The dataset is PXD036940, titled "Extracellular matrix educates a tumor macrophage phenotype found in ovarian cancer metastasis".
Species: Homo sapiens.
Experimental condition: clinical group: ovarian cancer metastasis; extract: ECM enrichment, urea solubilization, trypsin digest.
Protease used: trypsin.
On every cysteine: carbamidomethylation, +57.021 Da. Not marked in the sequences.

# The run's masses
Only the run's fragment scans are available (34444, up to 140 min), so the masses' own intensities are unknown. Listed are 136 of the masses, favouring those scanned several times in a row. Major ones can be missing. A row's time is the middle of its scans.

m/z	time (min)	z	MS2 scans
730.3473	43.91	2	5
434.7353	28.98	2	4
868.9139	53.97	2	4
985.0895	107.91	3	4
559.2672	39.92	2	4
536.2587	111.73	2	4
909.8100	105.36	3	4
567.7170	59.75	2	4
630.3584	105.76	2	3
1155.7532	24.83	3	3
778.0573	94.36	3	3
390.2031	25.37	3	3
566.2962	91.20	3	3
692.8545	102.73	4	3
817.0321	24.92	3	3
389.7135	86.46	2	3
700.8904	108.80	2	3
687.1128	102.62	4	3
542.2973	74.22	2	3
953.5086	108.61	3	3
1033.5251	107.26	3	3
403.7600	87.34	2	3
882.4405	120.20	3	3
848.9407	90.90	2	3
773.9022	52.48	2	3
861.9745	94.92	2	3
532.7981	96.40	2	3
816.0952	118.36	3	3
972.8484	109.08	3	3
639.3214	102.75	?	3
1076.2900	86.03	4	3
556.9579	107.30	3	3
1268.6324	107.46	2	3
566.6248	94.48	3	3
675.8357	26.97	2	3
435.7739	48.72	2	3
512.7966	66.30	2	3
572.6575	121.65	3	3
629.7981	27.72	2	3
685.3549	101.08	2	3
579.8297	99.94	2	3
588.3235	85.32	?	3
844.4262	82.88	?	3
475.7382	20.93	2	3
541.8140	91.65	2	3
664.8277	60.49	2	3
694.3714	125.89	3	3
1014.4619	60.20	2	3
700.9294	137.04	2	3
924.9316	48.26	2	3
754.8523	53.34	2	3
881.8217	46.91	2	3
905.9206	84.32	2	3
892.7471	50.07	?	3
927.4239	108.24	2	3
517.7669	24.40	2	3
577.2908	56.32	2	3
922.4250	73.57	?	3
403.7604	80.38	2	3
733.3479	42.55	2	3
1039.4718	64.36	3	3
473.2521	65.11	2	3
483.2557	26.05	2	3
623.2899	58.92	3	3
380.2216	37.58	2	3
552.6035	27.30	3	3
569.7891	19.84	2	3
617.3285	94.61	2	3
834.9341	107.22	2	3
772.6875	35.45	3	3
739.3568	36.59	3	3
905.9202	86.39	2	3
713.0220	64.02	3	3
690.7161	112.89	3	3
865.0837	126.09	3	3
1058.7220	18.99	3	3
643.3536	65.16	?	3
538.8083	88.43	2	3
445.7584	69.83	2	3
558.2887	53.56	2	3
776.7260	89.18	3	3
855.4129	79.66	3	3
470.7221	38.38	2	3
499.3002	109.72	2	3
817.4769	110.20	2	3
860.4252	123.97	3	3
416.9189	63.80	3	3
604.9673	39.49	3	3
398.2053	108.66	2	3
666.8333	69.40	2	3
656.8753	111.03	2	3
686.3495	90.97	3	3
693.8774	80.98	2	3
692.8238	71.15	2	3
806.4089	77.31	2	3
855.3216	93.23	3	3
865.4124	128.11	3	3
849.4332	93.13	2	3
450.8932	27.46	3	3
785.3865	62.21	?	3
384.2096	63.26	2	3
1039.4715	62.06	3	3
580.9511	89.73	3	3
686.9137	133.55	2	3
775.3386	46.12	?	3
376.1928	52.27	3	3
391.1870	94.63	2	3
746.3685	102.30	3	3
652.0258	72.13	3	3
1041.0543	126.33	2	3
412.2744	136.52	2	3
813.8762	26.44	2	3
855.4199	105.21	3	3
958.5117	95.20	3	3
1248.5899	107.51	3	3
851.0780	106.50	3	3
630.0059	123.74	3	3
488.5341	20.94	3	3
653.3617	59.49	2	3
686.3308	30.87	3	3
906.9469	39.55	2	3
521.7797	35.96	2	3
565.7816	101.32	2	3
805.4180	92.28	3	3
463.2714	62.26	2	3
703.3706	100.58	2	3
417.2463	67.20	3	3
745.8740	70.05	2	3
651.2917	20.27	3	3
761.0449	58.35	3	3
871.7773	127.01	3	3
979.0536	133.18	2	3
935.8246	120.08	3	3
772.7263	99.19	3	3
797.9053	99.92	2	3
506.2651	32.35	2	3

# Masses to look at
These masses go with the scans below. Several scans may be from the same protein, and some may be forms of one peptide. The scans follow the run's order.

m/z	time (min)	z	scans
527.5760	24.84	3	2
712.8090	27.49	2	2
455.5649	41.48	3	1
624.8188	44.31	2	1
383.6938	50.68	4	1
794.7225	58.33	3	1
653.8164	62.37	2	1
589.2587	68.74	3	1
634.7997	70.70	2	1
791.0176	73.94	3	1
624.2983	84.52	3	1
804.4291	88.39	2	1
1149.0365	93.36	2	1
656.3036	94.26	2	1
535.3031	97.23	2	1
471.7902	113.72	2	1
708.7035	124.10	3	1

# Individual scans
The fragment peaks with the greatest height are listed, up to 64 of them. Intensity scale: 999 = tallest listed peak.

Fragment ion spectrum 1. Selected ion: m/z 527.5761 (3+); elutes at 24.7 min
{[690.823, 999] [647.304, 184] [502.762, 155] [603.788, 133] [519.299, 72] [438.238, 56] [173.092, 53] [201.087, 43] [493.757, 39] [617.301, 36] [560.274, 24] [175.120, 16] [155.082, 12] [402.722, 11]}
Labelled peaks:
- 690.823: y13²⁺
- 647.304: y12²⁺
- 502.762: y9²⁺
- 603.788: y11²⁺
- 519.299: y4
- 438.238: y8²⁺
- 173.092: a2
- 201.087: b2
- 493.757: y9-H2O²⁺
- 617.301: y5-NH3
- 560.274: y10²⁺
- 175.120: y1
- 402.722: y7²⁺
ID: AESSSDEAVADTSRR
Confidence in the match: 0.99
Competing matches: none in contention
Source protein: Laminin subunit alpha-4 (LAMA4, Q16363)

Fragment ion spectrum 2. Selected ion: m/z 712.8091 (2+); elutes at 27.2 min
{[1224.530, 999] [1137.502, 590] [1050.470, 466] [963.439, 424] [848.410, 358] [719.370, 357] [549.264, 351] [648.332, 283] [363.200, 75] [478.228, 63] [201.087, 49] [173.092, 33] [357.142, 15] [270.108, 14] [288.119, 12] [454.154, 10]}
Labelled peaks:
- 1224.530: y12
- 1137.502: y11
- 1050.470: y10
- 963.439: y9
- 848.410: y8
- 719.370: y7
- 549.264: y5
- 648.332: y6
- 363.200: y3
- 478.228: y4
- 201.087: b2
- 173.092: a2
- 357.142: b4-H2O
- 270.108: b3-H2O
- 288.119: b3
ID: AESSSDEAVADTSR
Confidence in the match: 0.99
Competing matches: none in contention
Source protein: Laminin subunit alpha-4 (LAMA4, Q16363)

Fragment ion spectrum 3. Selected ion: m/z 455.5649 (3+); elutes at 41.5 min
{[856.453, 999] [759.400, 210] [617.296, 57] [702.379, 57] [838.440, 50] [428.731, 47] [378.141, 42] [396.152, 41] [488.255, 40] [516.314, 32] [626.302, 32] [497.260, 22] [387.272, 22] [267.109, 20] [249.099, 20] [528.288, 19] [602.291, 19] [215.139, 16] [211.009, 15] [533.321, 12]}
Labelled peaks:
- 856.453: y8
- 759.400: y7
- 617.296: y11-H2O²⁺
- 702.379: y6
- 838.440: y8-H2O
- 428.731: y8²⁺
- 378.141: int(EEH-H2O)
- 396.152: int(EEH)
- 488.255: y9-H2O²⁺
- 516.314: y4
- 626.302: y11²⁺
- 497.260: y9²⁺
- 387.272: y3
- 267.109: int(EH)
- 249.099: int(EH-H2O)
- 215.139: a2
ID: LEEHPGGEEVLR
Confidence in the match: 0.99
Competing matches: none in contention
Source protein: Cytochrome b5 (CYB5A, P00167)

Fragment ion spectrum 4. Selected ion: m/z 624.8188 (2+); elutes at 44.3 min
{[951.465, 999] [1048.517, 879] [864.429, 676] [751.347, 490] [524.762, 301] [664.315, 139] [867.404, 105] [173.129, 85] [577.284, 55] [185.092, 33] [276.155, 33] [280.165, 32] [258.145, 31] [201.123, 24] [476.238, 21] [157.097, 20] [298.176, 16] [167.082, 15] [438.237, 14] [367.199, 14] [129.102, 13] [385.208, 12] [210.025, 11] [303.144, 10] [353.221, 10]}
Labelled peaks:
- 951.465: y9
- 1048.517: y10
- 864.429: y8
- 751.347: y7
- 524.762: y10²⁺
- 664.315: y6
- 173.129: a2
- 577.284: y5
- 185.092: int(PS)
- 276.155: y2
- 280.165: b3-H2O
- 258.145: y2-H2O
- 201.123: b2
- 476.238: y4
- 157.097: int(PS-CO)
- 298.176: b3
- 167.082: int(PS-H2O)
- 367.199: b4-H2O
- 129.102: y1-H2O
- 385.208: b4
ID: TVPSLSSTAEEK
Confidence in the match: 0.99
Competing matches: none in contention
Source protein: Laminin subunit alpha-4 (LAMA4, Q16363)

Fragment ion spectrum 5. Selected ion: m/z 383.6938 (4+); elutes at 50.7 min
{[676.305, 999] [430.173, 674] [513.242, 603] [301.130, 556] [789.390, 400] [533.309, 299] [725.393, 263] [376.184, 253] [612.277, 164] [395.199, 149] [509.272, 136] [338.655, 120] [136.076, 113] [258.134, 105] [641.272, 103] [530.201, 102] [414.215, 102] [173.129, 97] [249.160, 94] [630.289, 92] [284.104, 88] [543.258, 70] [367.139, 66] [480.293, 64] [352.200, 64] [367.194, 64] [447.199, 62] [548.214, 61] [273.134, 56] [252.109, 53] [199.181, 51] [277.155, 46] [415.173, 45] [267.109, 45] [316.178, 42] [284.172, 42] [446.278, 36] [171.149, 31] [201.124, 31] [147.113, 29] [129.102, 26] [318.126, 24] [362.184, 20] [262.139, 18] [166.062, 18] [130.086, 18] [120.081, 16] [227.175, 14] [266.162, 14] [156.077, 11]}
Labelled peaks:
- 676.305: y5
- 430.173: b3
- 513.242: y4
- 301.130: b2
- 789.390: y6
- 376.184: y3
- 612.277: b5-H2O
- 395.199: y6²⁺
- 338.655: y5²⁺
- 136.076: Imm-Y
- 530.201: int(YHND)
- 414.215: int(IYH)
- 173.129: int(IS-CO)
- 249.160: int(IY-CO)
- 630.289: b5
- 543.258: b4
- 367.139: int(HND)
- 273.134: a2
- 252.109: int(HN)
- 199.181: int(II-CO)
- 277.155: int(IY)
- 415.173: int(YHN)
- 267.109: int(HE)
- 201.124: int(IS)
- 147.113: y1
- 129.102: y1-H2O
- 262.139: y2
- 130.086: y1-NH3
- 227.175: int(II)
ID: YHEISIIYHNDK
Confidence in the match: 0.99
Competing matches: none in contention
Source protein: Laminin subunit alpha-4 (LAMA4, Q16363)

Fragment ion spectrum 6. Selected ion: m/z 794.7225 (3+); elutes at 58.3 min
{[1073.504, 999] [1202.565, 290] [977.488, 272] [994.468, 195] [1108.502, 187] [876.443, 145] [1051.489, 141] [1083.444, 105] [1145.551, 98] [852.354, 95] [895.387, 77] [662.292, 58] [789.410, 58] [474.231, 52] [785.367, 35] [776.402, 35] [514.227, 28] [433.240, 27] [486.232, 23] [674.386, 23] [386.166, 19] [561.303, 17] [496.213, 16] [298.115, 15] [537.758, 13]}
Labelled peaks:
- 977.488: y9
- 994.468: b9
- 1108.502: b11
- 876.443: y8
- 1051.489: b10
- 895.387: b8
- 789.410: y7
- 433.240: y4
- 674.386: y6
- 561.303: y5
ID: N[Deamidated]NATVHEQVGGPSLTSDLQAQSK
Confidence in the match: 0.50
Competing matches: NN[Deamidated]ATVHEQVGGPSLTSDLQAQSK (confidence 0.25); NNATVHEQ[Deamidated]VGGPSLTSDLQAQSK (confidence 0.10)
Source protein: Vitronectin (VTN, P04004)

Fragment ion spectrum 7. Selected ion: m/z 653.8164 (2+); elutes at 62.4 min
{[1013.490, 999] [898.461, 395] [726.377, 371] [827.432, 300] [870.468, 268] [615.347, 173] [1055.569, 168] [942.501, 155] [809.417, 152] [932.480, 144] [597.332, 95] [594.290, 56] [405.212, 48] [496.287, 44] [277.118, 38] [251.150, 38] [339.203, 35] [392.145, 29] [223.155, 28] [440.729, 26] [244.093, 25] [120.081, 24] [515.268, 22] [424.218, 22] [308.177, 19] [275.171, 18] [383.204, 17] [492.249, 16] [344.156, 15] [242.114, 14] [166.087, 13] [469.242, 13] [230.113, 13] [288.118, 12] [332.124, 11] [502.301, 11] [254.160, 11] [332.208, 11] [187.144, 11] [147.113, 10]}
Labelled peaks:
- 1013.490: b9
- 898.461: b8
- 726.377: b6
- 827.432: b7
- 870.468: a8
- 809.417: b7-H2O
- 597.332: b5
- 405.212: b7-H2O²⁺
- 496.287: b4
- 277.118: y2-NH3
- 392.145: y3-NH3
- 440.729: b8-H2O²⁺
- 244.093: int(DQ)
- 120.081: Imm-F
- 383.204: b3
- 166.087: y1
- 288.118: int(TAD)
- 254.160: b2
ID: RPELTETADQF
Confidence in the match: 0.99
Competing matches: none in contention
Source protein: Laminin subunit alpha-4 (LAMA4, Q16363)

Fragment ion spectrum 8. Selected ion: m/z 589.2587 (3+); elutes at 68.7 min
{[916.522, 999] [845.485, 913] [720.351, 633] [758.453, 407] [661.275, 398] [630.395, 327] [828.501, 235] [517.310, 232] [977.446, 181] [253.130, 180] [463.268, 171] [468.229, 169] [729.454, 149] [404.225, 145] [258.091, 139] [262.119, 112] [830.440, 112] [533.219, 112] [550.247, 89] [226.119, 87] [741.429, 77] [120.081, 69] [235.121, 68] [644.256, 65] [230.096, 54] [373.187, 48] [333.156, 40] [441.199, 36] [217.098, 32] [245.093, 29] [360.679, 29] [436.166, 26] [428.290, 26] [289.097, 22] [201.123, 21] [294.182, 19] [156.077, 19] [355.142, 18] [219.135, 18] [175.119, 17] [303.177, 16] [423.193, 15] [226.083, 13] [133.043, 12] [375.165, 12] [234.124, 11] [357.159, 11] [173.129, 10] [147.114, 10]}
Labelled peaks:
- 720.351: y6
- 661.275: b6
- 253.130: y2
- 463.268: y4
- 468.229: int(PCPL)
- 533.219: int(PQFC)
- 226.119: b3
- 120.081: Imm-F
- 235.121: y2-H2O
- 644.256: b6-NH3
- 373.187: int(PQF)
- 360.679: y6²⁺
- 436.166: int(QFC)
- 156.077: y1
- 355.142: int(PCP)
- 133.043: Imm-C(cam)
ID: GAPQFCQPCPCPLPH
Confidence in the match: 0.98
Competing matches: none in contention
Source protein: Laminin subunit alpha-4 (LAMA4, Q16363)

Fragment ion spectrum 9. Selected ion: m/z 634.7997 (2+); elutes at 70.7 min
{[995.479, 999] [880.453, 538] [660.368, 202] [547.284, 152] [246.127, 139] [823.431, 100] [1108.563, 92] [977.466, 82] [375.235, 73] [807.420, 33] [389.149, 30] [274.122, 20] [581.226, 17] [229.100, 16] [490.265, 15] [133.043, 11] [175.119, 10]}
Labelled peaks:
- 995.479: y9
- 880.453: y8
- 660.368: y6
- 547.284: y5
- 246.127: a2
- 823.431: y7
- 1108.563: y10
- 977.466: y9-H2O
- 375.235: y3
- 389.149: b3
- 274.122: b2
- 490.265: y4
- 133.043: a1
- 175.119: y1
ID: CLDGYIGDSIR
Confidence in the match: 0.99
Competing matches: none in contention
Source protein: Laminin subunit alpha-4 (LAMA4, Q16363)

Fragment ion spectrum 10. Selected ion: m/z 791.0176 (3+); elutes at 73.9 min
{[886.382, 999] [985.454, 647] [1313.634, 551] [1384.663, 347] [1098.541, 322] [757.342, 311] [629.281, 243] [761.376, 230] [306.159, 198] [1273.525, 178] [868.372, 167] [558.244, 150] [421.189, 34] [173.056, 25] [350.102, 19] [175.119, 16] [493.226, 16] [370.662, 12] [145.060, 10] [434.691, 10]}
Labelled peaks:
- 886.382: y7
- 985.454: y8
- 1313.634: y11
- 1384.663: y12
- 1098.541: y9
- 757.342: y6
- 629.281: y5
- 761.376: y13²⁺
- 306.159: y2
- 1273.525: b11
- 868.372: y7-H2O
- 558.244: y4
- 421.189: y3
- 173.056: b1
- 350.102: int(SM[Oxidation]D)
- 175.119: y1
- 493.226: y8²⁺
- 370.662: y6-NH3²⁺
- 145.060: a1
- 434.691: y7-H2O²⁺
ID: [Carbamyl]-ESM[Oxidation]DTINHASQLVEQAHDMR
Confidence in the match: 0.85
Competing matches: none in contention
Source protein: Laminin subunit alpha-4 (LAMA4, Q16363)

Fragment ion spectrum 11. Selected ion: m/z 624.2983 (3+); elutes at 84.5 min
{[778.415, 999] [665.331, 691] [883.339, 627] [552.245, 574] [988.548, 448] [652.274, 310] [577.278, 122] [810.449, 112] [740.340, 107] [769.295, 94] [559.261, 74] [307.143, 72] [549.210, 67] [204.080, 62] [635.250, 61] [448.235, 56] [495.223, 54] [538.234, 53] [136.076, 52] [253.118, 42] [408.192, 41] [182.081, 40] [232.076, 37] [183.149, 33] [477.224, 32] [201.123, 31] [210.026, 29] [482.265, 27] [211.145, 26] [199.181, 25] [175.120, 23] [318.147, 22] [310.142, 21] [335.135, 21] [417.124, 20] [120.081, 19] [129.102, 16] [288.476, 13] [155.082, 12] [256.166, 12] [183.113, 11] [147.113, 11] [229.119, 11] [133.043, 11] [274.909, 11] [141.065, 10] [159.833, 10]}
Labelled peaks:
- 778.415: y7
- 665.331: y6
- 883.339: b8
- 552.245: y5
- 988.548: y9
- 652.274: int(PGYYGN)
- 769.295: b7
- 307.143: y2
- 549.210: b5
- 204.080: a2
- 495.223: y4
- 136.076: Imm-Y
- 408.192: y3
- 232.076: b2
- 183.149: int(PL-CO)
- 211.145: int(PL)
- 318.147: int(PGY)
- 335.135: int(YGN)
- 129.102: y1-H2O
- 155.082: int(PG)
- 147.113: y1
- 133.043: a1
ID: CAPGYYGNPLLIGSTCK
Confidence in the match: 0.99
Competing matches: none in contention
Source protein: Laminin subunit alpha-4 (LAMA4, Q16363)

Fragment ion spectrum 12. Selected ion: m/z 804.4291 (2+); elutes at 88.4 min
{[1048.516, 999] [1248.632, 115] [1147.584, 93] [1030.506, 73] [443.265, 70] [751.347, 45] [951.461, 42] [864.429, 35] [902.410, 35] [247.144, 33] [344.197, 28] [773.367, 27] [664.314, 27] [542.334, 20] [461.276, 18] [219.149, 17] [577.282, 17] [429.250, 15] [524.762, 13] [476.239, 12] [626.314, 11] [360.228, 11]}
Compared with scan 4, this peptide measures about 359.22 Da heavier. Shared peaks include scan 4's y4, y5, y6, y7, y8, y9, y10 and y10²⁺.
Labelled peaks:
- 1048.516: y10
- 1248.632: y12
- 1147.584: y11
- 1030.506: y10-H2O
- 443.265: b4-H2O
- 751.347: y7
- 951.461: y9
- 864.429: y8
- 247.144: b2
- 664.314: y6
- 542.334: b5-H2O
- 461.276: b4
- 219.149: a2
- 577.282: y5
- 524.762: y10²⁺
- 476.239: y4
- 360.228: b3
ID: VFLTVPSLSSTAEEK
Confidence in the match: 0.99
Competing matches: none in contention
Source protein: Laminin subunit alpha-4 (LAMA4, Q16363)

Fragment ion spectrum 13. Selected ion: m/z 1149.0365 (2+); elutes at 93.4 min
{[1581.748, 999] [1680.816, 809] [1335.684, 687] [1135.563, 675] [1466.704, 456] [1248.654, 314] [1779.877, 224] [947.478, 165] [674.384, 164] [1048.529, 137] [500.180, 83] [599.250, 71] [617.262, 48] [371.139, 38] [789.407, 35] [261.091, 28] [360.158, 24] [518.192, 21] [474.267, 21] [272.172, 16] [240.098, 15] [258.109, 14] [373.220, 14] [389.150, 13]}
Labelled peaks:
- 1581.748: y15
- 1680.816: y16
- 1335.684: y13
- 1135.563: y11
- 1248.654: y12
- 1779.877: y17
- 947.478: y9
- 674.384: y6
- 1048.529: y10
- 500.180: b4-H2O
- 599.250: b5-H2O
- 617.262: b5
- 371.139: b3-H2O
- 789.407: y7
- 261.091: int(ME)
- 360.158: int(MEV)
- 518.192: b4
- 474.267: y4
- 272.172: y2
- 240.098: b2-H2O
- 258.109: b2
- 373.220: y3
- 389.150: b3
ID: EQMEVVN[Deamidated]MSLSTSADSLTTPR
Confidence in the match: 0.99
Competing matches: none in contention
Source protein: Laminin subunit alpha-4 (LAMA4, Q16363)

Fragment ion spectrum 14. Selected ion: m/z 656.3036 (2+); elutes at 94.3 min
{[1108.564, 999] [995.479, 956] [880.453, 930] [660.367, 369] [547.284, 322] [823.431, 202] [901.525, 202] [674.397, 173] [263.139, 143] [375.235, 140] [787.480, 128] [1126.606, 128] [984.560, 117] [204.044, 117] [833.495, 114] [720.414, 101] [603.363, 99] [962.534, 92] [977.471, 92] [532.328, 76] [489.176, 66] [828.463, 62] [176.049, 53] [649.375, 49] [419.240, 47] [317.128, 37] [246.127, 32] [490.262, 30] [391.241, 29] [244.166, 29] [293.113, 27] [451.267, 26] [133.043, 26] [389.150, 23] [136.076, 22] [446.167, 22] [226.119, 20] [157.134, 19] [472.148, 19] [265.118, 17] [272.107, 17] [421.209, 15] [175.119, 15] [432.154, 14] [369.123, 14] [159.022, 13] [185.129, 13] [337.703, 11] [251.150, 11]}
Relative to scan 9, this peptide measures about 43.01 Da heavier. The peaks in common include scan 9's y3, y4, y5, y6, y7, y8, y9 and y10. Shifted by that mass: that scan's b2 to 317.128, b3 to 432.154.
Labelled peaks:
- 1108.564: y10
- 995.479: y9
- 880.453: y8
- 660.367: y6
- 547.284: y5
- 823.431: y7
- 375.235: y3
- 204.044: b1
- 977.471: y9-H2O
- 489.176: b4
- 176.049: a1
- 317.128: b2
- 490.262: y4
- 133.043: Imm-C(cam)
- 136.076: Imm-Y
- 175.119: y1
- 432.154: b3
ID: [Carbamyl]-CLDGYIGDSIR
Confidence in the match: 0.90
Competing matches: none in contention
Source protein: Laminin subunit alpha-4 (LAMA4, Q16363)

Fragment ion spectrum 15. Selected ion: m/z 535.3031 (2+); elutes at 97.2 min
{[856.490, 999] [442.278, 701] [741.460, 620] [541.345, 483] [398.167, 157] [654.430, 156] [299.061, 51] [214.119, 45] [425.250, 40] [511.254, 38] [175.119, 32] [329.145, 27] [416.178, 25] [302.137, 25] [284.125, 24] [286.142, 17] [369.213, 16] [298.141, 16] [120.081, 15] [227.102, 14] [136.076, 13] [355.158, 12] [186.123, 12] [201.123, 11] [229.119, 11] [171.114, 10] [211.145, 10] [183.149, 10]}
Labelled peaks:
- 856.490: y8
- 442.278: y4
- 741.460: y7
- 541.345: y5
- 398.167: b4-H2O
- 654.430: y6
- 214.119: b2
- 425.250: y4-NH3
- 511.254: b5-H2O
- 175.119: y1
- 329.145: b3
- 416.178: b4
- 302.137: int(VDS)
- 284.125: int(VDS-H2O)
- 186.123: a2
- 201.123: int(SL)
- 171.114: int(IG)
- 211.145: int(PI)
- 183.149: int(PI-CO)
ID: [Carbamyl]-AVDSLVPIGR
Confidence in the match: 0.85
Competing matches: none in contention
Source protein: ATP synthase F(1) complex subunit alpha, mitochondrial (ATP5F1A, P25705)

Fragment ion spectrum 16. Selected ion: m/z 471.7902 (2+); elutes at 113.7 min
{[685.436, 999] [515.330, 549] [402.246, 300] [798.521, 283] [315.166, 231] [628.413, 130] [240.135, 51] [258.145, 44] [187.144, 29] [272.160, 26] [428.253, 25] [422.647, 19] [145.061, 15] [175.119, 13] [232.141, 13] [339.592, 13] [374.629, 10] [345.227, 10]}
Labelled peaks:
- 685.436: y7
- 515.330: y5
- 402.246: y4
- 798.521: y8
- 315.166: b3
- 628.413: y6
- 240.135: b2-H2O
- 258.145: b2
- 428.253: b4
- 145.061: b1
- 175.119: y1
- 232.141: y2
- 345.227: y3
ID: [Carbamyl]-TLGILGLGR
Confidence in the match: 0.85
Competing matches: none in contention
Source protein: D-3-phosphoglycerate dehydrogenase (PHGDH, O43175) (or a close relative)

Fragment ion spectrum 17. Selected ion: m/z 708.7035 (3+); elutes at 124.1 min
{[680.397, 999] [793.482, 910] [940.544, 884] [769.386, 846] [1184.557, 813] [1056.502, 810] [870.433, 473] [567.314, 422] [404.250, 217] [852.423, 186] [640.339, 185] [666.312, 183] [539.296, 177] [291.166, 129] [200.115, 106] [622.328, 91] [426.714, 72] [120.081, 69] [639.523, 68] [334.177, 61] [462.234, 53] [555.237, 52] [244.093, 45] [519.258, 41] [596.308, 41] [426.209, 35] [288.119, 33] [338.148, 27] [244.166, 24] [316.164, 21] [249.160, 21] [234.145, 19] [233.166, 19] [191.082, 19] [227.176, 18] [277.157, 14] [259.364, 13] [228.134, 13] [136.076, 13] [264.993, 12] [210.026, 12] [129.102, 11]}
Labelled peaks:
- 680.397: y6
- 793.482: y7
- 940.544: y8
- 769.386: b6
- 1184.557: b10
- 1056.502: b9
- 870.433: b7
- 567.314: y5
- 404.250: y4
- 852.423: b7-H2O
- 640.339: b5
- 666.312: b11²⁺
- 539.296: b4
- 291.166: y3
- 200.115: b1
- 622.328: b5-H2O
- 426.714: b7-H2O²⁺
- 120.081: Imm-F
- 334.177: int(YLG)
- 462.234: b8-H2O²⁺
- 244.093: int(DQ)
- 426.209: b3
- 288.119: int(TAD)
- 249.160: int(LY-CO)
- 234.145: y2
- 227.176: int(IL)
- 277.157: int(LY)
- 136.076: Imm-Y
- 129.102: y1-H2O
ID: [Carbamyl]-RPELTETADQFILYLGSK
Confidence in the match: 0.85
Competing matches: none in contention
Source protein: Laminin subunit alpha-4 (LAMA4, Q16363)

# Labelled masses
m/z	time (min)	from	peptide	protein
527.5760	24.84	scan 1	AESSSDEAVADTSRR	LAMA4
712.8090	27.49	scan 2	AESSSDEAVADTSR	LAMA4
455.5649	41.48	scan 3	LEEHPGGEEVLR	CYB5A
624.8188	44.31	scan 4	TVPSLSSTAEEK	LAMA4
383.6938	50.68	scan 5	YHEISIIYHNDK	LAMA4
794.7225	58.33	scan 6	N[Deamidated]NATVHEQVGGPSLTSDLQAQSK (site uncertain)	VTN
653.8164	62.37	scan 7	RPELTETADQF	LAMA4
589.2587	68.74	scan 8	GAPQFCQPCPCPLPH	LAMA4
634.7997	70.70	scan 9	CLDGYIGDSIR	LAMA4
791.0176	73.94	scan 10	[Carbamyl]-ESM[Oxidation]DTINHASQLVEQAHDMR	LAMA4
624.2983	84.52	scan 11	CAPGYYGNPLLIGSTCK	LAMA4
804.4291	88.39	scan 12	VFLTVPSLSSTAEEK	LAMA4
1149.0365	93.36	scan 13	EQMEVVN[Deamidated]MSLSTSADSLTTPR	LAMA4
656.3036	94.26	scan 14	[Carbamyl]-CLDGYIGDSIR	LAMA4
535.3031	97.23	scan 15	[Carbamyl]-AVDSLVPIGR	ATP5F1A
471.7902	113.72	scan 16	[Carbamyl]-TLGILGLGR	PHGDH (or a close relative)
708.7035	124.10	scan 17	[Carbamyl]-RPELTETADQFILYLGSK	LAMA4

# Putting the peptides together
- Scans 1, 2, 4, 5, 7, 8, 9, 10, 11, 12, 13, 14 and 17: 12 peptides of Laminin subunit alpha-4 (LAMA4, Q16363). These scans cover residues 113-138, 169-185, 373-392, 525-545, 683-697, 871-888, 945-959 and 1136-1147 of its 1823 residues.